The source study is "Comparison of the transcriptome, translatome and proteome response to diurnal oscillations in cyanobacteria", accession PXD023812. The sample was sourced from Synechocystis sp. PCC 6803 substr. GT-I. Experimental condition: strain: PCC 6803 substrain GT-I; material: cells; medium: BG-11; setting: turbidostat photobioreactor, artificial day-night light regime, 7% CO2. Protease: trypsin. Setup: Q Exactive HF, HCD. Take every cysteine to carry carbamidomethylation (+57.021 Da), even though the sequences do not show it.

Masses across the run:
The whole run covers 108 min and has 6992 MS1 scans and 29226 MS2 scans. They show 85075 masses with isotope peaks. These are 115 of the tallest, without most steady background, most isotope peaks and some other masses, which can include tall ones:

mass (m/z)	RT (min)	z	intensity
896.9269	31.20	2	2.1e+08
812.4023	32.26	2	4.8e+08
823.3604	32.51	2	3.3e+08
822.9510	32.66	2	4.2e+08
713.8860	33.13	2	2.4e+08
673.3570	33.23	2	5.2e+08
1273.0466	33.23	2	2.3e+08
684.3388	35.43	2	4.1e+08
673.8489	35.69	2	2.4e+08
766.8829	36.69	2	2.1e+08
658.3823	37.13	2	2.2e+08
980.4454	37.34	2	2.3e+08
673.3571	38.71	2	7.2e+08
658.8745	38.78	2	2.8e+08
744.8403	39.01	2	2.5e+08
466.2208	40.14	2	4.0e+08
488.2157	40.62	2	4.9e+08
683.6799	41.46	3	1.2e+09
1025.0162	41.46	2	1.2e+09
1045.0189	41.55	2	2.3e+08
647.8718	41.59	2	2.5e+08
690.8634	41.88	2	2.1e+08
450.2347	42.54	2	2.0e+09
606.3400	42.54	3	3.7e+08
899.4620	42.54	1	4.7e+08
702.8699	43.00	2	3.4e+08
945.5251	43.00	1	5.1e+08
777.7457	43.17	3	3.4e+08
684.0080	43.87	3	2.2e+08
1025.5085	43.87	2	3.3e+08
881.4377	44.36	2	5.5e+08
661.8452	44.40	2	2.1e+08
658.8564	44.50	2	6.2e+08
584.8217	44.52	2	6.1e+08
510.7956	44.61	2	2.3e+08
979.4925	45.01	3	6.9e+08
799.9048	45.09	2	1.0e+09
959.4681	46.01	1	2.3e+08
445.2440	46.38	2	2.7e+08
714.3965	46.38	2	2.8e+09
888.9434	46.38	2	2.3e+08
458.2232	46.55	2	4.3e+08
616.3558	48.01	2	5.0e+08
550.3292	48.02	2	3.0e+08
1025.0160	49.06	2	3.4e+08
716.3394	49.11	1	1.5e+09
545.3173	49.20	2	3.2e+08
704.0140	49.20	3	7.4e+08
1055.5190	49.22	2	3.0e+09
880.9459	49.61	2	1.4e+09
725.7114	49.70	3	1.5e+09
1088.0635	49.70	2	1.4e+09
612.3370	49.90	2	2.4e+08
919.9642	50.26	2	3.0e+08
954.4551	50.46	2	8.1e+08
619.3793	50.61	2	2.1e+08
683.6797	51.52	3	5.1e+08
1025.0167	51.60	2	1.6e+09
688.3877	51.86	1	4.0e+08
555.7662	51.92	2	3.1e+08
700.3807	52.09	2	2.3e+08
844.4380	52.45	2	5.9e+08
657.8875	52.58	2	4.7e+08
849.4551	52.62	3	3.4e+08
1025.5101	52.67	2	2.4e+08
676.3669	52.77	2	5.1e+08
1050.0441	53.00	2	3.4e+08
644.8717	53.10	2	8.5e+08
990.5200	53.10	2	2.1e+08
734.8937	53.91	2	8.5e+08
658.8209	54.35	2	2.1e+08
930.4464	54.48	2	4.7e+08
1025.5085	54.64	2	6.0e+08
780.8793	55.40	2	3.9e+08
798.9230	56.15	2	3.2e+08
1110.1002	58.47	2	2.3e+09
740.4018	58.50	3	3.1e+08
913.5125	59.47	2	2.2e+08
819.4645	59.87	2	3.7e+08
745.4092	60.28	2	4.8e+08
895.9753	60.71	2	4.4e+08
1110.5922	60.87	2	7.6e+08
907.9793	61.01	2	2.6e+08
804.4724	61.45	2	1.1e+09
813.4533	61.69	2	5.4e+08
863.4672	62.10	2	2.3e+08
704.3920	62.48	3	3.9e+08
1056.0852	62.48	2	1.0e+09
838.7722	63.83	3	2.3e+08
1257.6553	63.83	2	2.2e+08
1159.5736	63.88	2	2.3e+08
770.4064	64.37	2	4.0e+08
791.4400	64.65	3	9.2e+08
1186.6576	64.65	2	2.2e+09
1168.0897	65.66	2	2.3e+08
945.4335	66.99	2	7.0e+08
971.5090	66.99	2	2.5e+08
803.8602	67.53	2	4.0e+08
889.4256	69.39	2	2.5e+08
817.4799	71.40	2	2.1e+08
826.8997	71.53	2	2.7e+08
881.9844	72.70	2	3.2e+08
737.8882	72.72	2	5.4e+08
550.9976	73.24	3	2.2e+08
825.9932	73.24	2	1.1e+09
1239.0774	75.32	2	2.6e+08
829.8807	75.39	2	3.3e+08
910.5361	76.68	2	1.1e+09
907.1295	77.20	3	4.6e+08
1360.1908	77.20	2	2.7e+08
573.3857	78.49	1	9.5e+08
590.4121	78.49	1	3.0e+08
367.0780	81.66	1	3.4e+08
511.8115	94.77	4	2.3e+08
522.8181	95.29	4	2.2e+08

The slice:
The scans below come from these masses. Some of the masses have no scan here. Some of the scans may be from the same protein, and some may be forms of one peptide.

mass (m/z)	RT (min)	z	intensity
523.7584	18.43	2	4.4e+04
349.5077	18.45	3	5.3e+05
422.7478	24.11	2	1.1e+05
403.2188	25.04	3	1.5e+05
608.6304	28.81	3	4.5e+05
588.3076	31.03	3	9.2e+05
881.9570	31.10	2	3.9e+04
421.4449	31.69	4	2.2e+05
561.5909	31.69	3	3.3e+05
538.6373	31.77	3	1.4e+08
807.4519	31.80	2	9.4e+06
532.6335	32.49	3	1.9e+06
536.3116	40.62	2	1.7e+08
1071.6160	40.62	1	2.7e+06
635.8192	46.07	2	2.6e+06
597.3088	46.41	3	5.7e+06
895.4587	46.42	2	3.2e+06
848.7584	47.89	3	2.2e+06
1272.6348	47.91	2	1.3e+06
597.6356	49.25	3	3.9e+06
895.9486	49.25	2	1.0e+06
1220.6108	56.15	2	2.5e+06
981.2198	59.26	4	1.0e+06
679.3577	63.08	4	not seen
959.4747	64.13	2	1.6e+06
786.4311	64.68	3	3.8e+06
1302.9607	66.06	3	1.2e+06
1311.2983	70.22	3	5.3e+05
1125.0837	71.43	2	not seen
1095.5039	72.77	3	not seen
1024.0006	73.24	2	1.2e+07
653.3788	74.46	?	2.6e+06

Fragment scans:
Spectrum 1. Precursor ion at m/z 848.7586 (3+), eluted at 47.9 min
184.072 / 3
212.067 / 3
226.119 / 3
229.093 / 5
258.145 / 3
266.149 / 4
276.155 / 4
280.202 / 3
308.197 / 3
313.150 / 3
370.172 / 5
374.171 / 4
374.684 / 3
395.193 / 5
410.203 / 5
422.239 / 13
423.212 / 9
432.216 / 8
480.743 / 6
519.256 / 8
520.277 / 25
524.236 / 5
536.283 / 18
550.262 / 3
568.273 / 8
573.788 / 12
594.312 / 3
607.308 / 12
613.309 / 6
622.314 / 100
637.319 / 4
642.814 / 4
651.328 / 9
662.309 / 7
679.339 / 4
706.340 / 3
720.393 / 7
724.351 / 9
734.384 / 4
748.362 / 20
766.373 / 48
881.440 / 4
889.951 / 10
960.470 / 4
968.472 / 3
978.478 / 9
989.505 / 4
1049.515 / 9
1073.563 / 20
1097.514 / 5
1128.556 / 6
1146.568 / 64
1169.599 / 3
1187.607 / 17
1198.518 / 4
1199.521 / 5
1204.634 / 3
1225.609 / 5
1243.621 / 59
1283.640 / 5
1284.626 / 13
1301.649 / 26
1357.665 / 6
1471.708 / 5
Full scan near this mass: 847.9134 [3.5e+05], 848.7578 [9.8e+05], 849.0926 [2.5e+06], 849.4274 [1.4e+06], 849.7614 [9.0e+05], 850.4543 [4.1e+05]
Identified fragments:
276.16,y(2)
520.28,y(4)
607.31,y(5)
720.39,y(6)
978.48,y(8)
1049.52,y(9)
1146.57,y(10)
573.79,y(10)²⁺
1243.62,y(11)
622.31,y(11)²⁺
1357.67,y(12)
679.34,y(12)²⁺
1471.71,y(13)
889.95,y(16)²⁺
313.15,b(3)
370.17,b(4)
568.27,b(6)
766.37,b(8)
960.47,b(10)
1073.56,b(11)
1187.61,b(12)
1301.65,b(13)
258.15,y(2)-H2O
1128.56,y(10)-H2O
1225.61,y(11)-H2O
613.31,y(11)-H2O²⁺
881.44,y(16)-NH3²⁺
550.26,b(6)-H2O
748.36,b(8)-H2O
1169.60,b(12)-H2O
1283.64,b(13)-H2O
1284.63,b(13)-NH3
226.12,internal-PQ
229.09,internal-NN
266.15,internal-PPA
308.20,internal-PPI
374.17,internal-PFE
395.19,internal-PPAE
422.24,internal-PPIN
524.24,internal-PPAEE
536.28,internal-PPINN
637.32,internal-PPAEEL
Best hit: SPQGPTPTPPINNPPAEELSPFEK
ID confidence: strong
Alternative assignments: PSQGPTPTPPINNPPAEELSPFEK (very weak)
From: Sll1384 protein (sll1384, P74157)

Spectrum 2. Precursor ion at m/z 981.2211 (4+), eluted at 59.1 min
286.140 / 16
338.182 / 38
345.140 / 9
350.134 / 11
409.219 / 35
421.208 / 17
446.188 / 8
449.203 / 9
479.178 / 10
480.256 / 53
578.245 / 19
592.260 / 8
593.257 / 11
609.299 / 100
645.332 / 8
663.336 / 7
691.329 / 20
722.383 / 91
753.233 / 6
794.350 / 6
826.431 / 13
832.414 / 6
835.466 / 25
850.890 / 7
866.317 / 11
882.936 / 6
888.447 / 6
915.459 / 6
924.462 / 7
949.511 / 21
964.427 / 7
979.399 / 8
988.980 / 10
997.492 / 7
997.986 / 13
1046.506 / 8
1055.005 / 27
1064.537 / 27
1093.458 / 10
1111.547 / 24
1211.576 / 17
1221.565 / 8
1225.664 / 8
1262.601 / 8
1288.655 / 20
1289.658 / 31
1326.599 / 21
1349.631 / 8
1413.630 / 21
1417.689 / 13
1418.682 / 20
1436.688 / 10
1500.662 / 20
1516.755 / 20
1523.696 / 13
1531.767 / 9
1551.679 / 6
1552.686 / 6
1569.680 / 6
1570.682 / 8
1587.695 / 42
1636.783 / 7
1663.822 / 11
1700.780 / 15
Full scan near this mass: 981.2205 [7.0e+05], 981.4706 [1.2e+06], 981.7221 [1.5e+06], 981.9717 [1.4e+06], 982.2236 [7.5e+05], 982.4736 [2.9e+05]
Identified fragments:
338.18,y(2)
409.22,y(3)
480.26,y(4)
609.30,y(5)
722.38,y(6)
835.47,y(7)
949.51,y(8)
1064.54,y(9)
1211.58,y(10)
1326.60,y(11)
1413.63,y(12)
1500.66,y(13)
1587.70,y(14)
794.35,y(14)²⁺
1700.78,y(15)
850.89,y(15)²⁺
286.14,b(3)
449.20,b(4)
578.25,b(5)
691.33,b(6)
964.43,b(9)
1093.46,b(10)
1221.57,b(11)
1417.69,b(13)
1516.76,b(14)
1663.82,b(15)
832.41,b(15)²⁺
882.94,b(16)²⁺
997.99,b(18)²⁺
1055.01,b(19)²⁺
1111.55,b(20)²⁺
1262.60,y(11)-CH4SO
1349.63,y(12)-CH4SO
1523.70,y(14)-CH4SO
1569.68,y(14)-H2O
1570.68,y(14)-NH3
1636.78,y(15)-CH4SO
924.46,b(17)-H2O²⁺
988.98,b(18)-H2O²⁺
421.21,a(4)
663.34,a(6)
345.14,internal-TEN
350.13,internal-EGY
446.19,internal-TTEN
479.18,internal-EGYE
1418.68,b(13) iso1
Best hit: VEGYEIGSEEKPVVFTTENILSSSDM[Oxidation]DNLIEAAYR
ID confidence: very strong
Alternative assignments: none in contention
From: Phycobilisome rod-core linker polypeptide CpcG (cpcG, P73093)

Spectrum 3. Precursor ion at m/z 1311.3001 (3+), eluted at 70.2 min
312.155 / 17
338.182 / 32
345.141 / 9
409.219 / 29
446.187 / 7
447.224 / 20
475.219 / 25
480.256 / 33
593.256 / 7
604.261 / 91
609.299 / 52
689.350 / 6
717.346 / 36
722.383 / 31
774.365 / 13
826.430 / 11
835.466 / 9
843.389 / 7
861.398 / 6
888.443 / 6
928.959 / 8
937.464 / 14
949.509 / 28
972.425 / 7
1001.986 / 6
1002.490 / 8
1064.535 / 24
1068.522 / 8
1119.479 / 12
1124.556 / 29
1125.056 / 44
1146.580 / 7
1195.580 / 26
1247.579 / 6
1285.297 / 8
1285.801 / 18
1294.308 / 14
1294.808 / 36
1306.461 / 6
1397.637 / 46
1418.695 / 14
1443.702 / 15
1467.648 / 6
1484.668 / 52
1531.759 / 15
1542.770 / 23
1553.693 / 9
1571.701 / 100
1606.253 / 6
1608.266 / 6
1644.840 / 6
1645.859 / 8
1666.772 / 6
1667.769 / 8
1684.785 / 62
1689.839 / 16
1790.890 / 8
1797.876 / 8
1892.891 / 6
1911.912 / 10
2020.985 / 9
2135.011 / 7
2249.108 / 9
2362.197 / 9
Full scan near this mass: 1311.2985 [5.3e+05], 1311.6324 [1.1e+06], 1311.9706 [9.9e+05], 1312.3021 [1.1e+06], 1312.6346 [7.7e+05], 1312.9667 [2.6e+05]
Relative to scan 2, this peptide measures about 10.02 Da heavier. The peaks in common include scan 2's y(2), y(3), y(4), y(5), y(6), y(7), y(8) and y(9).
Identified fragments:
338.18,y(2)
409.22,y(3)
480.26,y(4)
609.30,y(5)
722.38,y(6)
835.47,y(7)
949.51,y(8)
1064.54,y(9)
1195.58,y(10)
1397.64,y(12)
1484.67,y(13)
1571.70,y(14)
1684.79,y(15)
1797.88,y(16)
1911.91,y(17)
1608.27,y(29)²⁺
312.16,b(3)
475.22,b(4)
604.26,b(5)
717.35,b(6)
774.37,b(7)
861.40,b(8)
1119.48,b(10)
1247.58,b(11)
1443.70,b(13)
1542.77,b(14)
1689.84,b(15)
1790.89,b(16)
2020.99,b(18)
2135.01,b(19)
1124.56,b(20)²⁺
1467.65,y(13)-NH3
1553.69,y(14)-H2O
1666.77,y(15)-H2O
1667.77,y(15)-NH3
843.39,b(8)-H2O
972.43,b(9)-H2O
937.46,b(17)-H2O²⁺
1001.99,b(18)-H2O²⁺
447.22,a(4)
689.35,a(6)
345.14,internal-TEN
446.19,internal-TTEN
1002.49,b(18)-H2O²⁺ iso1
1125.06,b(20)²⁺ iso1
Best hit: [Delta:H(2)C(2)]-VEGYEIGSEEKPVVFTTENILSSSDMDNLIEAAYR
ID confidence: strong
Alternative assignments: none in contention
From: Phycobilisome rod-core linker polypeptide CpcG (cpcG, P73093)

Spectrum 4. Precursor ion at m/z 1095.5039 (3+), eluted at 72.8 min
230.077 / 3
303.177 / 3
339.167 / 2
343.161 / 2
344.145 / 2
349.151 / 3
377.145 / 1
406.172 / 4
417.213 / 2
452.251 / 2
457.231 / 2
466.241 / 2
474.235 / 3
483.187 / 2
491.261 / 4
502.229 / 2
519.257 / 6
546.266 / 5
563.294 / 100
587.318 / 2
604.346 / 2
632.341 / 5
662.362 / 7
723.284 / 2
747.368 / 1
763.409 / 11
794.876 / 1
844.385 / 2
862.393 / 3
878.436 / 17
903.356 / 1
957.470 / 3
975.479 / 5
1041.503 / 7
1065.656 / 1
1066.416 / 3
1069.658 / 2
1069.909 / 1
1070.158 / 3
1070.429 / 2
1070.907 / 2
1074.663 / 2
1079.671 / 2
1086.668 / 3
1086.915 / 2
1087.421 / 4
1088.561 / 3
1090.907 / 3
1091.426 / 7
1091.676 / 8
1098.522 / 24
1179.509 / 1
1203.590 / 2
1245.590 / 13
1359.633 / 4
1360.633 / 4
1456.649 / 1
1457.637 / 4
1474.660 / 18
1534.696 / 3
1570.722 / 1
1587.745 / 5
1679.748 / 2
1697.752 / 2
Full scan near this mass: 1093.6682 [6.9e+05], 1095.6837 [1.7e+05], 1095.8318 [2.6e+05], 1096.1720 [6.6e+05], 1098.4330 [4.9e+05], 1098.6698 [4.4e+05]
Identified fragments:
303.18,y(2)
466.24,y(3)
563.29,y(4)
662.36,y(5)
763.41,y(6)
878.44,y(7)
1041.50,y(8)
1098.52,y(9)
1245.59,y(10)
1359.63,y(11)
1474.66,y(12)
1587.75,y(13)
349.15,b(3)
406.17,b(4)
519.26,b(5)
632.34,b(6)
747.37,b(7)
862.39,b(8)
975.48,b(9)
1088.56,b(10)
1203.59,b(11)
1534.70,b(14)
1697.75,b(15)
546.27,y(4)-NH3
1456.65,y(12)-H2O
1457.64,y(12)-NH3
1570.72,y(13)-NH3
502.23,b(5)-NH3
844.39,b(8)-H2O
957.47,b(9)-H2O
1679.75,b(15)-H2O
491.26,a(5)
604.35,a(6)
230.08,internal-N[Deamidated]N
343.16,internal-LN[Deamidated]N
344.15,internal-IDD
377.15,internal-N[Deamidated]NF
457.23,internal-LIDD
483.19,internal-FGYD
1360.63,y(11) iso1
Best hit: GYQGLIDDLLN[Deamidated]SDEYLN[Deamidated]NFGYDTVPYQR
ID confidence: moderate
Alternative assignments: GYQGLIDDLLN[Deamidated]SDEYLNN[Deamidated]FGYDTVPYQR (very weak)
From: Phycobilisome rod-core linker polypeptide CpcG (cpcG, P73093)

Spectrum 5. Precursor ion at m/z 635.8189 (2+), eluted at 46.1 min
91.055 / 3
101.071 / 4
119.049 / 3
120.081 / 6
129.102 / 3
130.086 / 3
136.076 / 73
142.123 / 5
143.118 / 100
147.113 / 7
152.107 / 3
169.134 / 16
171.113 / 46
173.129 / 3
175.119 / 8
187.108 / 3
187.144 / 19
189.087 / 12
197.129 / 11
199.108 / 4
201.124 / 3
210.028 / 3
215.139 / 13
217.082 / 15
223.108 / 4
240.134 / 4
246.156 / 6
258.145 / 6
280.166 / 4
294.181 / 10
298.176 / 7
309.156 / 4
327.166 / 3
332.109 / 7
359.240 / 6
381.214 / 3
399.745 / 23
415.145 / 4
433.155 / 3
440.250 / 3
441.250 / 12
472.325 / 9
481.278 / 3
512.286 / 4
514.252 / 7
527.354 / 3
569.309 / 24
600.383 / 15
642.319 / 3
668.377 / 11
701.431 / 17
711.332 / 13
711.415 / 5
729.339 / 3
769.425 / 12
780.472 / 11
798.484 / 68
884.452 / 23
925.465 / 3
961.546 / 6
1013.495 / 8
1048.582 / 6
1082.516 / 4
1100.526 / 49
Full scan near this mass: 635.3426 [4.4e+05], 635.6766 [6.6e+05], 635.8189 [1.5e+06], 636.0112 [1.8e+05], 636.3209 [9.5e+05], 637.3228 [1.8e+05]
Identified fragments:
147.11,y(1)
294.18,y(2)
441.25,y(3)
512.29,y(4)
569.31,y(5)
668.38,y(6)
769.43,y(7)
884.45,y(8)
1013.50,y(9)
1100.53,y(10)
171.11,b(2)
258.15,b(3)
129.10,y(1)-H2O
130.09,y(1)-NH3
1082.52,y(10)-H2O
240.13,b(3)-H2O
143.12,a(2)
173.13,internal-TV-CO
187.11,internal-VS
189.09,internal-SE-CO
201.12,internal-TV
217.08,internal-SE
332.11,internal-SED
433.16,internal-SEDT
120.08,immonium F
Best hit: AVSEDTVGAFFK
ID confidence: very strong
Alternative assignments: none in contention
From: RNA polymerase sigma factor (rpoD, P73710)
Likely interfering peptide: LTPVTTDGASYPTQLIAR, 3+, precursor 635.34. Ions: y(1) 175.12, b(2) 215.14, y(2) 246.16, y(3) 359.24, y(4) 472.33, y(5) 600.38, y(6) 701.43, y(7) 798.48, y(8) 961.55, y(9) 1048.58

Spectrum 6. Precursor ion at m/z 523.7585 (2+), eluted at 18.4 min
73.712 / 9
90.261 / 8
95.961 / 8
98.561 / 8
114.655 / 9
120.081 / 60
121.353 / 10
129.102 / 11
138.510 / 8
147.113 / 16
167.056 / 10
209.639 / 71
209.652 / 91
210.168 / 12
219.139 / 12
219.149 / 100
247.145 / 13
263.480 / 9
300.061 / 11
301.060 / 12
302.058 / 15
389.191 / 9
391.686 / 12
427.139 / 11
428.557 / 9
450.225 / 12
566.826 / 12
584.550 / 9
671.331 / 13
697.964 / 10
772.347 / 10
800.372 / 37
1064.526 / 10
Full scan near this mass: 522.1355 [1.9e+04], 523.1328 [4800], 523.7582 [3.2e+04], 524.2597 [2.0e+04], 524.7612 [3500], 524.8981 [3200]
Identified fragments:
147.11,y(1)
671.33,y(5)
800.37,y(6)
450.23,y(7)²⁺
247.15,b(2)
772.35,b(6)
129.10,y(1)-H2O
391.69,y(6)-H2O²⁺
219.15,a(2)
427.14,internal-EHC
120.08,immonium F
Best hit: FVEHCVQK
ID confidence: very strong
Alternative assignments: none in contention
From: Phycobilisome rod-core linker polypeptide CpcG (cpcG, P73093)

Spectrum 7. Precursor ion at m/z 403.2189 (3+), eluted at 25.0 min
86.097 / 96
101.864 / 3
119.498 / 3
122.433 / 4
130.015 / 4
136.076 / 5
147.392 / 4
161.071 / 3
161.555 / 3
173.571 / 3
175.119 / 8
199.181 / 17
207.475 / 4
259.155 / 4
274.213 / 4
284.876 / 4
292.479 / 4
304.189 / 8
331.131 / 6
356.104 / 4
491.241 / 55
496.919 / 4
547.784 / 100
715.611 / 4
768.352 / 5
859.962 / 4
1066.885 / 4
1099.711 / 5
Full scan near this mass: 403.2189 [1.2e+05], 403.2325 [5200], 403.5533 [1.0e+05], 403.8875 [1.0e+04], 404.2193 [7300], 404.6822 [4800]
Identified fragments:
175.12,y(1)
768.35,y(6)
491.24,y(8)²⁺
547.78,y(9)²⁺
199.18,a(2)
86.10,immonium L/I
136.08,immonium Y
Best hit: ILGRDVYSER
ID confidence: strong
Alternative assignments: none in contention
From: Phycobilisome rod-core linker polypeptide CpcG (cpcG, P73093)

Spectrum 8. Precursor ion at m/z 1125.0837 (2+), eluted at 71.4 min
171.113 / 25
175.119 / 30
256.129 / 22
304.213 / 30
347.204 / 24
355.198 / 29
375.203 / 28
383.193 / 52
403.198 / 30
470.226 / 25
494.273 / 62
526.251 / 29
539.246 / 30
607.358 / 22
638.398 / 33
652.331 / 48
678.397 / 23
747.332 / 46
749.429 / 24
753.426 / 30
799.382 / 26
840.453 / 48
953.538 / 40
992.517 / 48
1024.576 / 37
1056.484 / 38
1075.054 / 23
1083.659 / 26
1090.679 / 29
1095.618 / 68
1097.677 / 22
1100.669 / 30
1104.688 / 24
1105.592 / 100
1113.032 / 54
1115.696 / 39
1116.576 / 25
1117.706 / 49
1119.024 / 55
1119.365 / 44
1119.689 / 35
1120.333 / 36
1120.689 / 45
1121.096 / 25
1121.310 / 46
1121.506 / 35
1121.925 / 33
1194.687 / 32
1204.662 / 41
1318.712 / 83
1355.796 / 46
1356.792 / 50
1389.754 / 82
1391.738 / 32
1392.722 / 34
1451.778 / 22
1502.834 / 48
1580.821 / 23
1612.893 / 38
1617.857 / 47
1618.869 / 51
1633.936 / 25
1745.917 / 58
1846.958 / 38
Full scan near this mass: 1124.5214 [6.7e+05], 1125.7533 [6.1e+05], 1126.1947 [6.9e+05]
Identified fragments:
175.12,y(1)
347.20,y(3)
494.27,y(4)
607.36,y(5)
678.40,y(6)
749.43,y(7)
992.52,y(9)
1105.59,y(10)
1204.66,y(11)
1318.71,y(12)
1389.75,y(13)
1502.83,y(14)
1617.86,y(15)
1745.92,y(17)
1846.96,y(18)
256.13,b(3)
403.20,b(4)
747.33,b(8)
171.11,a(2)
375.20,a(4)
1116.58,p-NH3²⁺
1618.87,y(15) iso1
Best hit: TPGFTGADLANVLNEAAIFTAR
ID confidence: very strong
Alternative assignments: none in contention
From: ATP-dependent zinc metalloprotease FtsH 1 (ftsH1, P73179)

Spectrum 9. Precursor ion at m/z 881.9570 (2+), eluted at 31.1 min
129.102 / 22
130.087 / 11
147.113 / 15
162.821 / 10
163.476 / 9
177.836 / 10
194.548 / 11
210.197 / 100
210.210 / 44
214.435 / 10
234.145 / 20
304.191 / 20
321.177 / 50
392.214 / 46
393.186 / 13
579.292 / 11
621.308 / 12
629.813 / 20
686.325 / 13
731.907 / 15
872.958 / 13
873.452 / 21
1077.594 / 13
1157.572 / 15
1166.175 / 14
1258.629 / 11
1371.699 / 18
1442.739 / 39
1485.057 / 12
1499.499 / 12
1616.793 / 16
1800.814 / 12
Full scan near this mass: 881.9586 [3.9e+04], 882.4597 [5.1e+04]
Identified fragments:
147.11,y(1)
234.15,y(2)
321.18,y(3)
392.21,y(4)
1077.59,y(10)
731.91,y(14)²⁺
686.33,b(7)
1157.57,b(11)
579.29,b(11)²⁺
1258.63,b(12)
629.81,b(12)²⁺
1371.70,b(13)
1442.74,b(14)
1616.79,b(16)
129.10,y(1)-H2O
130.09,y(1)-NH3
872.96,p-H2O²⁺
873.45,p-NH3²⁺
Best hit: GENASARPVFQTIASSK
ID confidence: very strong
Alternative assignments: none in contention
From: Sll1384 protein (sll1384, P74157)

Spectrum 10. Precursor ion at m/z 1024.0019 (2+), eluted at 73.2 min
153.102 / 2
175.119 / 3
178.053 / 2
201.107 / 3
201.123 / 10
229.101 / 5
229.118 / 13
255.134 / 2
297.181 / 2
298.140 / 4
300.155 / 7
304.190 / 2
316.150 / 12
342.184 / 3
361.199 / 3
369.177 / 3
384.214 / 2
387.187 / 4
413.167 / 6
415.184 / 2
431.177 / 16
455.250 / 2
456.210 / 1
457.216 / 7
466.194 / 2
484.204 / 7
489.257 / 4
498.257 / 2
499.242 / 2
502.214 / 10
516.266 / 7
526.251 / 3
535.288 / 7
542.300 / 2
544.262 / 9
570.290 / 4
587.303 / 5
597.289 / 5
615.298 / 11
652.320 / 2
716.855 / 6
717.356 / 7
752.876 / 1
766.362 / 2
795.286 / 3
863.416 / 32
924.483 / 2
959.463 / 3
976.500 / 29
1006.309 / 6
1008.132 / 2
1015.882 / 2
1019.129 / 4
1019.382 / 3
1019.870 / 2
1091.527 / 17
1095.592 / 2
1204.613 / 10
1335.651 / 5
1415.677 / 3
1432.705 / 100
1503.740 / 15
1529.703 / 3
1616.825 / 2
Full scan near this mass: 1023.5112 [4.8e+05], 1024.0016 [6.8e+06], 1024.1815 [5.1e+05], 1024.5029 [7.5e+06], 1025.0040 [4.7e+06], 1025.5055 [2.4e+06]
Identified fragments:
175.12,y(1)
361.20,y(2)
489.26,y(3)
652.32,y(4)
766.36,y(5)
863.42,y(6)
976.50,y(7)
1091.53,y(8)
1204.61,y(9)
1335.65,y(10)
1432.71,y(11)
716.86,y(11)²⁺
1503.74,y(12)
1616.83,y(13)
229.12,b(2)
316.15,b(3)
431.18,b(4)
544.26,b(5)
615.30,b(6)
1415.68,y(11)-NH3
298.14,b(3)-H2O
413.17,b(4)-H2O
526.25,b(5)-H2O
597.29,b(6)-H2O
201.12,a(2)
516.27,a(5)
587.30,a(6)
201.11,internal-PM-CO
229.10,internal-PM
300.16,internal-DLA
342.18,internal-PML
387.19,internal-SDLA
717.36,y(11)²⁺ iso1
Best hit: DLSDLAPMLDLPNYQWR
ID confidence: very strong
Alternative assignments: none in contention
From: Serine esterase (sll1284, P73192)

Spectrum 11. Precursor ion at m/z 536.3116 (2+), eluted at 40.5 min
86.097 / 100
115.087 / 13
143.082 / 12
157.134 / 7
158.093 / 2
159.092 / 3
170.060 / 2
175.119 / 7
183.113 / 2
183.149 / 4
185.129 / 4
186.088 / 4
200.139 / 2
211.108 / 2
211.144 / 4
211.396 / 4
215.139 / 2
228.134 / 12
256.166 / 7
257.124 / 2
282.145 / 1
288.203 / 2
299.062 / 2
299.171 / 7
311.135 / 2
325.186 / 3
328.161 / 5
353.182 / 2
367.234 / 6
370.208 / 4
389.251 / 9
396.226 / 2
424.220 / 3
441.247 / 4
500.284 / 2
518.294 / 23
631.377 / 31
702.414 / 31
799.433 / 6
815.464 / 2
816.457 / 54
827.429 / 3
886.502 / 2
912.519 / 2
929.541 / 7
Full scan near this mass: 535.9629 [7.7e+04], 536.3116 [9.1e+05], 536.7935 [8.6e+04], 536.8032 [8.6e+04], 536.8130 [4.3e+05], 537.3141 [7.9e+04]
Identified fragments:
175.12,y(1)
288.20,y(2)
389.25,y(3)
518.29,y(4)
631.38,y(5)
702.41,y(6)
816.46,y(7)
929.54,y(8)
143.08,b(2)
256.17,b(3)
370.21,b(4)
441.25,b(5)
158.09,y(1)-NH3
500.28,y(4)-H2O
799.43,y(7)-NH3
912.52,y(8)-NH3
353.18,b(4)-NH3
424.22,b(5)-NH3
115.09,a(2)
157.13,internal-AI-CO
185.13,internal-AI
186.09,internal-NA
200.14,internal-IN-CO
215.14,internal-TL
228.13,internal-IN
299.17,internal-AIN
86.10,immonium L/I
Best hit: AAINALETLR
ID confidence: very strong
Alternative assignments: none in contention
From: Small ribosomal subunit protein uS5 (rpsE, P73304)

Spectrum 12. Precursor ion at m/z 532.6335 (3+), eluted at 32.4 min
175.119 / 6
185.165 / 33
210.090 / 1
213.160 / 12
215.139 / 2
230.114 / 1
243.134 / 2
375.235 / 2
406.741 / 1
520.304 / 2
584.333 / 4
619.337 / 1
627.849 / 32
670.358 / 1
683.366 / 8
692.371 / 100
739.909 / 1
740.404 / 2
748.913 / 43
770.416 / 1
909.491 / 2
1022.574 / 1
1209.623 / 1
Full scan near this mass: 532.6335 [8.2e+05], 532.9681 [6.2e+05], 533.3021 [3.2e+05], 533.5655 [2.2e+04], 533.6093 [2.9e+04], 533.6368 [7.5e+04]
Identified fragments:
175.12,y(1)
375.24,y(3)
770.42,y(7)
520.30,y(9)²⁺
584.33,y(10)²⁺
627.85,y(11)²⁺
692.37,y(12)²⁺
748.91,y(13)²⁺
213.16,b(2)
909.49,y(8)-NH3
1022.57,y(9)-NH3
619.34,y(11)-NH3²⁺
683.37,y(12)-H2O²⁺
739.91,y(13)-H2O²⁺
740.40,y(13)-NH3²⁺
185.17,a(2)
215.14,internal-IT
243.13,internal-LE
Best hit: VLESQLRN[Ammonia-loss]GQITVR
ID confidence: weak
Alternative assignments: VLESQLRNGQ[Ammonia-loss]ITVR (very weak)
From: Phycobilisome rod-core linker polypeptide CpcG (cpcG, P73093), if the peptide is right

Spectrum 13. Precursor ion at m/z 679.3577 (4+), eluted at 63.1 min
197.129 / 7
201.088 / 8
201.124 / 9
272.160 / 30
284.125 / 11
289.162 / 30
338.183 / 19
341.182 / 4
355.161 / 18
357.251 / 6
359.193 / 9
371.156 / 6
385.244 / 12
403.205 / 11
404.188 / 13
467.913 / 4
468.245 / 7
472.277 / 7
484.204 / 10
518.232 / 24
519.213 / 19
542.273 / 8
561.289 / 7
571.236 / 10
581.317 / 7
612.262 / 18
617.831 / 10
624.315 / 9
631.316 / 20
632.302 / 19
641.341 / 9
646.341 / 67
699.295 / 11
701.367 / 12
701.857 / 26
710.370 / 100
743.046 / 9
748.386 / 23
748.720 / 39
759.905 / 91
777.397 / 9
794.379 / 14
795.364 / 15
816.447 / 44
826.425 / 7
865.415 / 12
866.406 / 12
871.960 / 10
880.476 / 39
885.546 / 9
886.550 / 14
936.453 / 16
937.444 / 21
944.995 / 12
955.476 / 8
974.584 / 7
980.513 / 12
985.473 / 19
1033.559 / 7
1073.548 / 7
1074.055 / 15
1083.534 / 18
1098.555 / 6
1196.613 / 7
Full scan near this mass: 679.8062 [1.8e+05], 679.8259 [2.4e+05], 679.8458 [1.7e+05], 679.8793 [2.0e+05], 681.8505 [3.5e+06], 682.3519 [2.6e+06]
Identified fragments:
338.18,y(2)
561.29,y(8)²⁺
617.83,y(9)²⁺
646.34,y(10)²⁺
710.37,y(11)²⁺
759.91,y(12)²⁺
816.45,y(13)²⁺
880.48,y(14)²⁺
945.00,y(15)²⁺
980.51,y(16)²⁺
1073.55,y(18)²⁺
748.39,y(19)³⁺
777.40,y(20)³⁺
272.16,b(3)
385.24,b(4)
472.28,b(5)
826.43,b(9)
955.48,b(10)
1083.53,b(11)
1196.61,b(12)
701.37,y(11)-H2O²⁺
701.86,y(11)-NH3²⁺
871.96,y(14)-NH3²⁺
357.25,a(4)
201.09,internal-EA
201.12,internal-IS
284.13,internal-PGE
355.16,internal-PGEA
371.16,internal-SPGE
484.20,internal-PGEAE
612.26,internal-PGEAEQ
748.72,y(19)³⁺ iso1
1074.06,y(18)²⁺ iso1
Best hit: TGIISPGEAEQLVQGLEQIRQEYR
ID confidence: very strong
Alternative assignments: none in contention
From: Argininosuccinate lyase (argH, P73257)
Likely interfering peptide: AVANWVTQDIAAYLNNNR, 3+, precursor 678.35. Ions: y(2) 289.16, y(3) 403.21, b(5) 542.27, b(6) 641.34, b(9) 985.47, b(10) 1098.56

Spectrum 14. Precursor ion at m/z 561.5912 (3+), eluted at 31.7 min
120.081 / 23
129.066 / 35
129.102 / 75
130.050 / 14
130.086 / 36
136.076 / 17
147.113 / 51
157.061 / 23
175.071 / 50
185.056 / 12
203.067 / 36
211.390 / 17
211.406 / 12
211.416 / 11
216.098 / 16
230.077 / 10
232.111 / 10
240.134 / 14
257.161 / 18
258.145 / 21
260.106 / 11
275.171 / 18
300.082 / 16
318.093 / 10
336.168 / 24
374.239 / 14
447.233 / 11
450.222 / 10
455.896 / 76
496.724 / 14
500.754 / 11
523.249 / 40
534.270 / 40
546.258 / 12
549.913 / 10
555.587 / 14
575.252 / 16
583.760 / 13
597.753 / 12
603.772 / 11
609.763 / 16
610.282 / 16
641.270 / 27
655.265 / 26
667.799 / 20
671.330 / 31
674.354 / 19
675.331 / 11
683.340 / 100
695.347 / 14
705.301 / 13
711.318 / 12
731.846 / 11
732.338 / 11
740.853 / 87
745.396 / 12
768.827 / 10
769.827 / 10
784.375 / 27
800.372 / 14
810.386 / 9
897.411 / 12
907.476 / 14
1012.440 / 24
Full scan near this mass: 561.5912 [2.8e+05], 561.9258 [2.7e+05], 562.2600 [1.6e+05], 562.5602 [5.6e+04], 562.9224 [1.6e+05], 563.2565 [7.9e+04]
Relative to scan 6, this peptide measures about 636.25 Da heavier. The peaks in common include that scan's y(1), y(5), y(6) and y(7)²⁺.
Identified fragments:
147.11,y(1)
275.17,y(2)
374.24,y(3)
534.27,y(4)
671.33,y(5)
336.17,y(5)²⁺
800.37,y(6)
450.22,y(7)²⁺
683.34,y(10)²⁺
455.90,y(10)³⁺
740.85,y(11)²⁺
784.38,y(12)²⁺
523.25,y(12)³⁺
203.07,b(2)
318.09,b(3)
1012.44,b(8)
575.25,b(9)²⁺
655.27,b(10)²⁺
768.83,b(12)²⁺
129.10,y(1)-H2O
130.09,y(1)-NH3
257.16,y(2)-H2O
258.15,y(2)-NH3
731.85,y(11)-H2O²⁺
732.34,y(11)-NH3²⁺
185.06,b(2)-H2O
300.08,b(3)-H2O
175.07,a(2)
555.59,p-H2O³⁺
232.11,internal-CV-CO
260.11,internal-CV
120.08,immonium F
136.08,immonium Y
Best hit: N[Deamidated]SN[Deamidated]YRFVEHCVQK
ID confidence: very strong
Alternative assignments: none in contention
From: Phycobilisome rod-core linker polypeptide CpcG (cpcG, P73093)

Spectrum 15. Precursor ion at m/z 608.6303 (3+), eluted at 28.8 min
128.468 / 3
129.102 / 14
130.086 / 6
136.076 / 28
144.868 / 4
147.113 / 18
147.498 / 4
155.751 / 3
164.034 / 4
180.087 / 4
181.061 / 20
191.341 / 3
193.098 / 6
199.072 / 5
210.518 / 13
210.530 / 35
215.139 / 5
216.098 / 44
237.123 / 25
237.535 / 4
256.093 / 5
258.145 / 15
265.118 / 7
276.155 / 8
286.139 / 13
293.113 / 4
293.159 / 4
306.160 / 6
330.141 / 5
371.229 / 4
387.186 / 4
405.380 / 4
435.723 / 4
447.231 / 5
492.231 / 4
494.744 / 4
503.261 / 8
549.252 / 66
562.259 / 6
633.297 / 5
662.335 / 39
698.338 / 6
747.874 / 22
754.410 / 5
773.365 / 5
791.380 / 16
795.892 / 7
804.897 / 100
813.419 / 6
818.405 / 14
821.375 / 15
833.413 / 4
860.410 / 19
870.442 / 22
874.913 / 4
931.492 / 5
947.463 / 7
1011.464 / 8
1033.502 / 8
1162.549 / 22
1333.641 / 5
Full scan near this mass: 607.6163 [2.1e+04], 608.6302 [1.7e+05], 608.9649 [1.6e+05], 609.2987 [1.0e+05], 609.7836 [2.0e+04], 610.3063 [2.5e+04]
Identified fragments:
147.11,y(1)
276.16,y(2)
492.23,y(4)
549.25,y(5)
662.34,y(6)
791.38,y(7)
1011.46,y(9)
698.34,y(12)²⁺
747.87,y(13)²⁺
804.90,y(14)²⁺
216.10,b(2)
330.14,b(3)
293.16,b(5)²⁺
813.42,b(7)
870.44,b(8)
435.72,b(8)²⁺
1033.50,b(9)
1162.55,b(10)
129.10,y(1)-H2O
130.09,y(1)-NH3
258.15,y(2)-H2O
387.19,y(3)-H2O
773.37,y(7)-H2O
795.89,y(14)-H2O²⁺
860.41,y(15)-NH3²⁺
199.07,b(2)-NH3
265.12,internal-YE-CO
286.14,internal-VEG
293.11,internal-YE
136.08,immonium Y
Best hit: SQNVRVEGYEIGSEEK
ID confidence: very strong
Alternative assignments: none in contention
From: Phycobilisome rod-core linker polypeptide CpcG (cpcG, P73093)

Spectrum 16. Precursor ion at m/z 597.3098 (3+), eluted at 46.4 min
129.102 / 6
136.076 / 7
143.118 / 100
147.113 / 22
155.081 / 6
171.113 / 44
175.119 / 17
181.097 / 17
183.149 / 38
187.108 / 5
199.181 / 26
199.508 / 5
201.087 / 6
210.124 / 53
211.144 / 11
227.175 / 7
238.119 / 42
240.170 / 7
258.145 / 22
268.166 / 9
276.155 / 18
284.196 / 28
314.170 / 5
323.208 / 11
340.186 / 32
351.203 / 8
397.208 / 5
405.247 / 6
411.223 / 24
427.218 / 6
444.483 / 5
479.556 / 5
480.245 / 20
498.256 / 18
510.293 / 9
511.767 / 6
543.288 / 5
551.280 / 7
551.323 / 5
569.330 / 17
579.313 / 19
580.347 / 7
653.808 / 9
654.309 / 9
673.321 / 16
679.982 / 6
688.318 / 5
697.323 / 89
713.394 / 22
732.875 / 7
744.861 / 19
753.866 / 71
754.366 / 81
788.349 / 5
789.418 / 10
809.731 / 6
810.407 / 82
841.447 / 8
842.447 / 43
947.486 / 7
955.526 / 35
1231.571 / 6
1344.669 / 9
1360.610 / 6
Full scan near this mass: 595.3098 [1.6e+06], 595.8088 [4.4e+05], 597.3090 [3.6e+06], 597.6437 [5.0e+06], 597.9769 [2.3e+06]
Identified fragments:
147.11,y(1)
276.16,y(2)
673.32,y(5)
788.35,y(6)
653.81,y(10)²⁺
697.32,y(11)²⁺
753.87,y(12)²⁺
810.41,y(13)²⁺
171.11,b(2)
284.20,b(3)
129.10,y(1)-H2O
258.15,y(2)-H2O
688.32,y(11)-H2O²⁺
744.86,y(12)-H2O²⁺
580.35,b(6)-H2O
143.12,a(2)
199.18,internal-LL-CO
227.18,internal-LL
136.08,immonium Y
654.31,y(10)²⁺ iso1
754.37,y(12)²⁺ iso1
Best hit: GLLLSNTFRN[Deamidated]SFYEK
ID confidence: strong
Alternative assignments: none in contention
From: Phycobilisome rod-core linker polypeptide CpcG (cpcG, P73093)

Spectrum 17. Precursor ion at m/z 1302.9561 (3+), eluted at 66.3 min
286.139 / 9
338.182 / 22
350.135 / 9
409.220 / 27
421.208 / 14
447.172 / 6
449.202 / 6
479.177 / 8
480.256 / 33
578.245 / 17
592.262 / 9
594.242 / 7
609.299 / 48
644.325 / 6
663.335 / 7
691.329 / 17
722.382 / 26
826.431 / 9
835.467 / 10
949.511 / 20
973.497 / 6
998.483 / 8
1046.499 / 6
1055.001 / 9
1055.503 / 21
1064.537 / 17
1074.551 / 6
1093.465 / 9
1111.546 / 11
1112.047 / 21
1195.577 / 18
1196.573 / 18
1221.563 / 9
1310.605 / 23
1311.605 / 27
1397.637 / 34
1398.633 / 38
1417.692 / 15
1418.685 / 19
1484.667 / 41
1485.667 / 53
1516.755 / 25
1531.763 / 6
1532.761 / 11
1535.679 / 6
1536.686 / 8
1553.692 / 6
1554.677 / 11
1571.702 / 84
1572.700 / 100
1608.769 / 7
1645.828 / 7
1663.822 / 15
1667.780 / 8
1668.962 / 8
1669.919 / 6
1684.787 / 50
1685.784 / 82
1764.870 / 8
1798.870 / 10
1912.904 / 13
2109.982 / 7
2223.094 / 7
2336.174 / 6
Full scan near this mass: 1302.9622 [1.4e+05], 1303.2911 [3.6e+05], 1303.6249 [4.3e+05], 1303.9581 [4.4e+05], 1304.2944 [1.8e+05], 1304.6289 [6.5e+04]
Against scan 2, this peptide measures about 15.01 Da lighter. The peaks in common include scan 2's y(2), y(3), y(4), y(5), y(6), y(7), y(8) and y(9).
Identified fragments:
338.18,y(2)
409.22,y(3)
480.26,y(4)
609.30,y(5)
722.38,y(6)
835.47,y(7)
949.51,y(8)
1064.54,y(9)
1195.58,y(10)
1310.61,y(11)
1397.64,y(12)
1484.67,y(13)
1571.70,y(14)
1684.79,y(15)
1912.90,y(17)
1608.77,y(29)²⁺
286.14,b(3)
449.20,b(4)
578.25,b(5)
691.33,b(6)
1093.47,b(10)
1221.56,b(11)
1417.69,b(13)
1516.76,b(14)
1663.82,b(15)
1764.87,b(16)
2109.98,b(19)
1055.50,b(19)²⁺
1112.05,b(20)²⁺
2336.17,b(21)
1536.69,b(28)²⁺
1553.69,y(14)-H2O
1554.68,y(14)-NH3
1046.50,b(19)-H2O²⁺
421.21,a(4)
663.34,a(6)
350.14,internal-EGY
447.17,internal-TTEN[Deamidated]
479.18,internal-EGYE
1196.57,y(10) iso1
1311.61,y(11) iso1
1398.63,y(12) iso1
1418.69,b(13) iso1
1485.67,y(13) iso1
1572.70,y(14) iso1
1685.78,y(15) iso1
Best hit: VEGYEIGSEEKPVVFTTEN[Deamidated]ILSSSDMDNLIEAAYR
ID confidence: strong
Alternative assignments: none in contention
From: Phycobilisome rod-core linker polypeptide CpcG (cpcG, P73093)

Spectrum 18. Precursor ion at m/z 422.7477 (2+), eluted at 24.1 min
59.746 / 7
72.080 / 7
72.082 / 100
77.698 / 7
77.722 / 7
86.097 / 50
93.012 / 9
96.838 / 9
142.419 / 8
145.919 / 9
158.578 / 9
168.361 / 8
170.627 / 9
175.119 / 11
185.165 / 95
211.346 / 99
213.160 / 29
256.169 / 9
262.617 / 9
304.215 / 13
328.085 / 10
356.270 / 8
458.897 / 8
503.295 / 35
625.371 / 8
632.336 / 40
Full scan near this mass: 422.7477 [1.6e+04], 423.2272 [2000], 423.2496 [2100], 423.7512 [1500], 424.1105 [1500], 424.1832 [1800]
Identified fragments:
175.12,y(1)
503.30,y(4)
632.34,y(5)
213.16,b(2)
185.17,a(2)
72.08,immonium V
86.10,immonium L/I
Best hit: VLESQLR
ID confidence: weak
Alternative assignments: none in contention
From: Phycobilisome rod-core linker polypeptide CpcG (cpcG, P73093), if the peptide is right

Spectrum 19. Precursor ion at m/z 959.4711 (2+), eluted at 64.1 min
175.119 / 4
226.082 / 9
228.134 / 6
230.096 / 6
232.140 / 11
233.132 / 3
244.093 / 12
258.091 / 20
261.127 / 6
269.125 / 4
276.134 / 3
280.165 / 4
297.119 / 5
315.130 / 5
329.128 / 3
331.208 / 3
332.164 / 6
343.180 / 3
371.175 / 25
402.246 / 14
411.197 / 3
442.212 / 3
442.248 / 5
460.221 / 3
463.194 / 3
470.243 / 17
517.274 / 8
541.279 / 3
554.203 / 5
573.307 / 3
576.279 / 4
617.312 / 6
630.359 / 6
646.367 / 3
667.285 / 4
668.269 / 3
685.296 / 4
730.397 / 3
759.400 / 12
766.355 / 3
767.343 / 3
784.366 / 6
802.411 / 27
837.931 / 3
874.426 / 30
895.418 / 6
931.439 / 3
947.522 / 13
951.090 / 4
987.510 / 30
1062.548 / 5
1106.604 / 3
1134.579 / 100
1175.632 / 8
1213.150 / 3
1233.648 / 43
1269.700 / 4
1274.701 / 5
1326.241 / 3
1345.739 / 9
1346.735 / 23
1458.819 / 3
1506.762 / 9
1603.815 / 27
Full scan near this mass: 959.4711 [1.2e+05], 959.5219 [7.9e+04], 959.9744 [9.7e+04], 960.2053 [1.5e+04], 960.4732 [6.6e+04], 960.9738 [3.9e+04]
Identified fragments:
175.12,y(1)
232.14,y(2)
331.21,y(3)
402.25,y(4)
517.27,y(5)
630.36,y(6)
759.40,y(7)
874.43,y(8)
987.51,y(9)
1134.58,y(10)
1233.65,y(11)
1346.74,y(12)
1506.76,y(13)
1603.82,y(14)
802.41,y(14)²⁺
837.93,y(15)²⁺
244.09,b(2)
315.13,b(3)
685.30,b(6)
784.37,b(7)
931.44,b(8)
226.08,b(2)-H2O
297.12,b(3)-H2O
554.20,b(5)-H2O
667.29,b(6)-H2O
668.27,b(6)-NH3
766.36,b(7)-H2O
767.34,b(7)-NH3
228.13,internal-AVG
230.10,internal-PC-CO
258.09,internal-PC
329.13,internal-APC
371.18,internal-PCL
442.21,internal-APCL
470.24,internal-PCLV
617.31,internal-PCLVF
730.40,internal-PCLVFI
Best hit: ENAPCLVFIDEIDAVGR
ID confidence: very strong
Alternative assignments: none in contention
From: ATP-dependent zinc metalloprotease FtsH 1 (ftsH1, P73179)
Likely interfering peptide: M[Oxidation]LAQLAVLDPAAFSEVVK, 2+, precursor 959.52. Ions: b(2) 261.13, b(3) 332.16, b(4) 460.22, b(5) 573.31, y(9) 947.52, y(10) 1062.55, y(11) 1175.63, y(12) 1274.70, y(13) 1345.74, y(14) 1458.82

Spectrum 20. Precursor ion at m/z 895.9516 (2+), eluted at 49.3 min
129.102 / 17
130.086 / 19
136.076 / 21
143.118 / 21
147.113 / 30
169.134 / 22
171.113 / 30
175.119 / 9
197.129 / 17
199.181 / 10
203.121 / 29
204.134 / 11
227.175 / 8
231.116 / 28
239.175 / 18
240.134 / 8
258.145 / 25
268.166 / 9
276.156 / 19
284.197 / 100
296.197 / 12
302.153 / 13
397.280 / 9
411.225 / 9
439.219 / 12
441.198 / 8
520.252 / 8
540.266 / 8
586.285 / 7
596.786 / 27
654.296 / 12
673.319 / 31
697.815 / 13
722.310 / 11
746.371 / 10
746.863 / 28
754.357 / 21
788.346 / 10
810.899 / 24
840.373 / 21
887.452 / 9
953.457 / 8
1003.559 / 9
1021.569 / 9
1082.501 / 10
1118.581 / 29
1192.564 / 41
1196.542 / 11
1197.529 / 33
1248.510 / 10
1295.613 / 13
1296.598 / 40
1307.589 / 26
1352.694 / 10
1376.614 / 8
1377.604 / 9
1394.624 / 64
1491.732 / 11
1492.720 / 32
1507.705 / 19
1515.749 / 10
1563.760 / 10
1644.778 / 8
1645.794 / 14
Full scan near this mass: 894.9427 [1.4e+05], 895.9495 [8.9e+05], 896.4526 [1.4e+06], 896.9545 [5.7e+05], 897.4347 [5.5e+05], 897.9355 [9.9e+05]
Compared with scan 16, the neutral mass is about 0.98 Da heavier. Shared peaks include scan 16's b(2), b(3), y(1), y(2), y(5) and y(6). Moved by the same mass, divided by the ion's charge: that scan's y(10)²⁺ to 654.30, y(11)²⁺ to 697.82, y(12)²⁺ to 754.36, y(13)²⁺ to 810.90.
Identified fragments:
147.11,y(1)
276.16,y(2)
439.22,y(3)
586.29,y(4)
673.32,y(5)
788.35,y(6)
1192.56,y(9)
596.79,y(9)²⁺
1307.59,y(10)
654.30,y(10)²⁺
1394.62,y(11)
697.82,y(11)²⁺
1507.71,y(12)
754.36,y(12)²⁺
810.90,y(13)²⁺
171.11,b(2)
284.20,b(3)
397.28,b(4)
1003.56,b(9)
1118.58,b(10)
1352.69,b(12)
1515.75,b(13)
1644.78,b(14)
129.10,y(1)-H2O
130.09,y(1)-NH3
258.15,y(2)-H2O
1376.61,y(11)-H2O
1377.60,y(11)-NH3
143.12,a(2)
199.18,internal-LL-CO
227.18,internal-LL
520.25,internal-N[Deamidated]TFR
136.08,immonium Y
1645.79,b(14) iso1
Best hit: GLLLSN[Deamidated]TFRN[Deamidated]SFYEK
ID confidence: very strong
Alternative assignments: none in contention
From: Phycobilisome rod-core linker polypeptide CpcG (cpcG, P73093)

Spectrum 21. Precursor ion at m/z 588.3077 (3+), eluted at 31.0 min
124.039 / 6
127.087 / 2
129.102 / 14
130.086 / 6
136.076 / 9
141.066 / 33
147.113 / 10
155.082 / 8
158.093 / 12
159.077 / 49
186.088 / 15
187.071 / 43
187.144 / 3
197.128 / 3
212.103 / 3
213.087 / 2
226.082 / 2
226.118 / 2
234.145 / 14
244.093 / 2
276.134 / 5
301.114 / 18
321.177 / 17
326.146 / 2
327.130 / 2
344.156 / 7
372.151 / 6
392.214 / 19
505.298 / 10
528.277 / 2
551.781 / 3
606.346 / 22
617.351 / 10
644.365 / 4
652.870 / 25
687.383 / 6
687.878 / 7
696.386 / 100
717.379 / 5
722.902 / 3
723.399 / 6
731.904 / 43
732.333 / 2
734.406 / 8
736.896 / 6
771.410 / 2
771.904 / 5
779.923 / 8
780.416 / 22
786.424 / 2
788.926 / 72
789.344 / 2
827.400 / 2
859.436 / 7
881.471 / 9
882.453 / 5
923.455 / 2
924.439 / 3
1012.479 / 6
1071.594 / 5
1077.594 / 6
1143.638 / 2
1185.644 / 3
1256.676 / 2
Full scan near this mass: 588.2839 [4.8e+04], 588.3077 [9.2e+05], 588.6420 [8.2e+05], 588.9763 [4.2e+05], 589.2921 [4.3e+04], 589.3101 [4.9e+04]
Same neutral mass as scan 9, at another charge and at about the same time. The peaks in common include that scan's y(1), y(2), y(3), y(4), y(10) and y(14)²⁺.
Identified fragments:
147.11,y(1)
234.15,y(2)
321.18,y(3)
392.21,y(4)
505.30,y(5)
606.35,y(6)
734.41,y(7)
881.47,y(8)
1077.59,y(10)
617.35,y(11)²⁺
652.87,y(12)²⁺
696.39,y(13)²⁺
731.90,y(14)²⁺
788.93,y(15)²⁺
187.07,b(2)
301.11,b(3)
372.15,b(4)
129.10,y(1)-H2O
130.09,y(1)-NH3
717.38,y(7)-NH3
687.38,y(13)-H2O²⁺
687.88,y(13)-NH3²⁺
722.90,y(14)-H2O²⁺
779.92,y(15)-H2O²⁺
780.42,y(15)-NH3²⁺
1012.48,b(10)-NH3
159.08,a(2)
344.16,a(4)
158.09,internal-NA-CO
186.09,internal-NA
197.13,internal-PV
226.08,internal-EN-H2O
244.09,internal-EN
276.13,internal-FQ
Best hit: GENASARPVFQTIASSK
ID confidence: very strong
Alternative assignments: none in contention
From: Sll1384 protein (sll1384, P74157)

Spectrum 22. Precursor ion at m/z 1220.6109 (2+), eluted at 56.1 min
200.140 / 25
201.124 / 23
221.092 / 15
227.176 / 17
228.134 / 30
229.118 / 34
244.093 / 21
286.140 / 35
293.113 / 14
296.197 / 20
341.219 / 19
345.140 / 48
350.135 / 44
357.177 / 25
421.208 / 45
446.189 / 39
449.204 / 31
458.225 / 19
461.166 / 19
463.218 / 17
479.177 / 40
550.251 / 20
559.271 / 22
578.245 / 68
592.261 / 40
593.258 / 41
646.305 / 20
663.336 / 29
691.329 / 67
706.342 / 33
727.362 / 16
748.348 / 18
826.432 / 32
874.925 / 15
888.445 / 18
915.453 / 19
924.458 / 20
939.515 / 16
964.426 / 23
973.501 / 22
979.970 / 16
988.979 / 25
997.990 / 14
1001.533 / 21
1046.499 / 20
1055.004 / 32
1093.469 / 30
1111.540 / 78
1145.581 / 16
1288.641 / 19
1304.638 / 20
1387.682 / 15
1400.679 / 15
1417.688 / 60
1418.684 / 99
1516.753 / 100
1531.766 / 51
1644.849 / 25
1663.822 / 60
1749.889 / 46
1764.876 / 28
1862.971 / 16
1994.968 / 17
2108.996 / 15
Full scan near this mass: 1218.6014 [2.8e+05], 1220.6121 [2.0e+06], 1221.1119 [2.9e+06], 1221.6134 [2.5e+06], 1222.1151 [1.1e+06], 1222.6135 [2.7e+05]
Against scan 17, the neutral mass is about 1466.64 Da lighter. Recurring here: scan 17's b(4), b(5), b(6), b(10), b(13), b(14), b(15) and b(16).
Identified fragments:
924.46,y(8)
1749.89,y(16)
1862.97,y(17)
229.12,b(2)
286.14,b(3)
449.20,b(4)
578.25,b(5)
691.33,b(6)
748.35,b(7)
964.43,b(9)
1093.47,b(10)
1417.69,b(13)
1516.75,b(14)
1663.82,b(15)
1764.88,b(16)
1994.97,b(18)
997.99,b(18)²⁺
2109.00,b(19)
1055.00,b(19)²⁺
1111.54,b(20)²⁺
988.98,b(18)-H2O²⁺
1046.50,b(19)-NH3²⁺
201.12,a(2)
421.21,a(4)
550.25,a(5)
663.34,a(6)
200.14,internal-NI-CO
221.09,internal-GY
227.18,internal-IL
228.13,internal-NI
244.09,internal-EN
293.11,internal-YE
296.20,internal-PVV
341.22,internal-NIL
345.14,internal-TEN
350.14,internal-EGY
357.18,internal-ENI
446.19,internal-TTEN
458.23,internal-TENI
463.22,internal-GYEI
479.18,internal-EGYE
1418.68,b(13) iso1
Best hit: VEGYEIGSEEKPVVFTTENILS
ID confidence: very strong
Alternative assignments: none in contention
From: Phycobilisome rod-core linker polypeptide CpcG (cpcG, P73093)

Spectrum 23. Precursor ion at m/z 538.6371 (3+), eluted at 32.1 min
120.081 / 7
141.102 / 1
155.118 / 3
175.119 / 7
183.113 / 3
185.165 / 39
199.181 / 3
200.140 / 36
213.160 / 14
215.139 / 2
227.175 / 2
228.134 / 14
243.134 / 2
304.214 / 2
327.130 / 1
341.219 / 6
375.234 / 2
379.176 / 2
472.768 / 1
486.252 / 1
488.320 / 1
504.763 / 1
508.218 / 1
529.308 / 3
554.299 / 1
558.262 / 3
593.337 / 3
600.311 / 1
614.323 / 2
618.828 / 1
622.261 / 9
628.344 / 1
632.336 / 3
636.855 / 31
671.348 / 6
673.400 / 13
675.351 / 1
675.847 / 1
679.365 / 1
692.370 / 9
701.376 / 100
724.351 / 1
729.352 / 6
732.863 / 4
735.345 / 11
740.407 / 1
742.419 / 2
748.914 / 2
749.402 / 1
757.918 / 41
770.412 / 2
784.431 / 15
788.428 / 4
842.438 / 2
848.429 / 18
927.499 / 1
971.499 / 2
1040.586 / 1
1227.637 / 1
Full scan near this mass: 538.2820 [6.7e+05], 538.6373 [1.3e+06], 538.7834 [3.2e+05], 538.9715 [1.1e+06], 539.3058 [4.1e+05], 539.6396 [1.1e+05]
Identified fragments:
175.12,y(1)
375.23,y(3)
488.32,y(4)
673.40,y(6)
788.43,y(7)
472.77,y(8)²⁺
529.31,y(9)²⁺
593.34,y(10)²⁺
636.86,y(11)²⁺
701.38,y(12)²⁺
757.92,y(13)²⁺
213.16,b(2)
770.41,y(7)-H2O
927.50,y(8)-NH3
1040.59,y(9)-NH3
628.34,y(11)-NH3²⁺
692.37,y(12)-H2O²⁺
748.91,y(13)-H2O²⁺
749.40,y(13)-NH3²⁺
185.17,a(2)
215.14,internal-IT
243.13,internal-LE
Best hit: VLESQLRN[Deamidated]GQITVR
ID confidence: very strong
Alternative assignments: none in contention
From: Phycobilisome rod-core linker polypeptide CpcG (cpcG, P73093)

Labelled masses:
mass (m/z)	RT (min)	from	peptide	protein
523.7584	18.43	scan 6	FVEHCVQK	cpcG
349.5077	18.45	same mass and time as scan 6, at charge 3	FVEHCVQK	cpcG
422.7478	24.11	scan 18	VLESQLR (only a guess)	cpcG, if the peptide is right
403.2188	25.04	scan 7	ILGRDVYSER	cpcG
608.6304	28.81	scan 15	SQNVRVEGYEIGSEEK	cpcG
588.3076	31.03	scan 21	GENASARPVFQTIASSK	Sll1384 protein (P74157)
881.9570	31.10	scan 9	GENASARPVFQTIASSK	Sll1384 protein (P74157)
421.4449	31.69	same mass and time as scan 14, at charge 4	N[Deamidated]SN[Deamidated]YRFVEHCVQK	cpcG
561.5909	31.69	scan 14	N[Deamidated]SN[Deamidated]YRFVEHCVQK	cpcG
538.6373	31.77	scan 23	VLESQLRN[Deamidated]GQITVR	cpcG
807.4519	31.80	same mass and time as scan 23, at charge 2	VLESQLRN[Deamidated]GQITVR	cpcG
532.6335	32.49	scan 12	VLESQLRN[Ammonia-loss]GQITVR (uncertain)	cpcG, if the peptide is right
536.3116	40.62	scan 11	AAINALETLR	rpsE
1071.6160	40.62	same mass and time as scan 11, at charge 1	AAINALETLR	rpsE
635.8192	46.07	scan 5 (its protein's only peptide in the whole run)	AVSEDTVGAFFK	rpoD (rests on one peptide)
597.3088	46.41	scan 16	GLLLSNTFRN[Deamidated]SFYEK	cpcG
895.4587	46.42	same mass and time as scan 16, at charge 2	GLLLSNTFRN[Deamidated]SFYEK	cpcG
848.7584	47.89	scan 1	SPQGPTPTPPINNPPAEELSPFEK	Sll1384 protein (P74157)
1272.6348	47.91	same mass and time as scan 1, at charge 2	SPQGPTPTPPINNPPAEELSPFEK	Sll1384 protein (P74157)
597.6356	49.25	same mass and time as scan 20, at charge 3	GLLLSN[Deamidated]TFRN[Deamidated]SFYEK	cpcG
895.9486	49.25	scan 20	GLLLSN[Deamidated]TFRN[Deamidated]SFYEK	cpcG
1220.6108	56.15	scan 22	VEGYEIGSEEKPVVFTTENILS	cpcG
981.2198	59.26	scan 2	VEGYEIGSEEKPVVFTTENILSSSDM[Oxidation]DNLIEAAYR	cpcG
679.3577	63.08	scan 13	TGIISPGEAEQLVQGLEQIRQEYR	argH
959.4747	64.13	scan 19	ENAPCLVFIDEIDAVGR	ftsH1
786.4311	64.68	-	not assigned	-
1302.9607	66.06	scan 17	VEGYEIGSEEKPVVFTTEN[Deamidated]ILSSSDMDNLIEAAYR	cpcG
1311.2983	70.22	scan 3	[Delta:H(2)C(2)]-VEGYEIGSEEKPVVFTTENILSSSDMDNLIEAAYR	cpcG
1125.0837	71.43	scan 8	TPGFTGADLANVLNEAAIFTAR	ftsH1
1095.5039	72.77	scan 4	GYQGLIDDLLN[Deamidated]SDEYLN[Deamidated]NFGYDTVPYQR (site uncertain)	cpcG
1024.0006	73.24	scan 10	DLSDLAPMLDLPNYQWR	Serine esterase (P73192)
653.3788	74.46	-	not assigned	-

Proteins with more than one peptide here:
- Scans 1, 9 and 21: 2 peptides of Sll1384 protein (sll1384, P74157). These scans cover residues 159-175 and 186-209 of its 314 residues.
- Scans 2, 3, 4, 6, 7, 14, 15, 16, 17, 20, 22 and 23: 9 peptides of Phycobilisome rod-core linker polypeptide CpcG (cpcG, P73093). These scans cover residues 12-51, 65-78, 83-120 and 133-160 of its 249 residues. Scans 12 and 18 may belong here too.
- Scans 8 and 19: 2 peptides of ATP-dependent zinc metalloprotease FtsH 1 (ftsH1, P73179). These scans cover residues 301-317 and 412-433 of its 665 residues.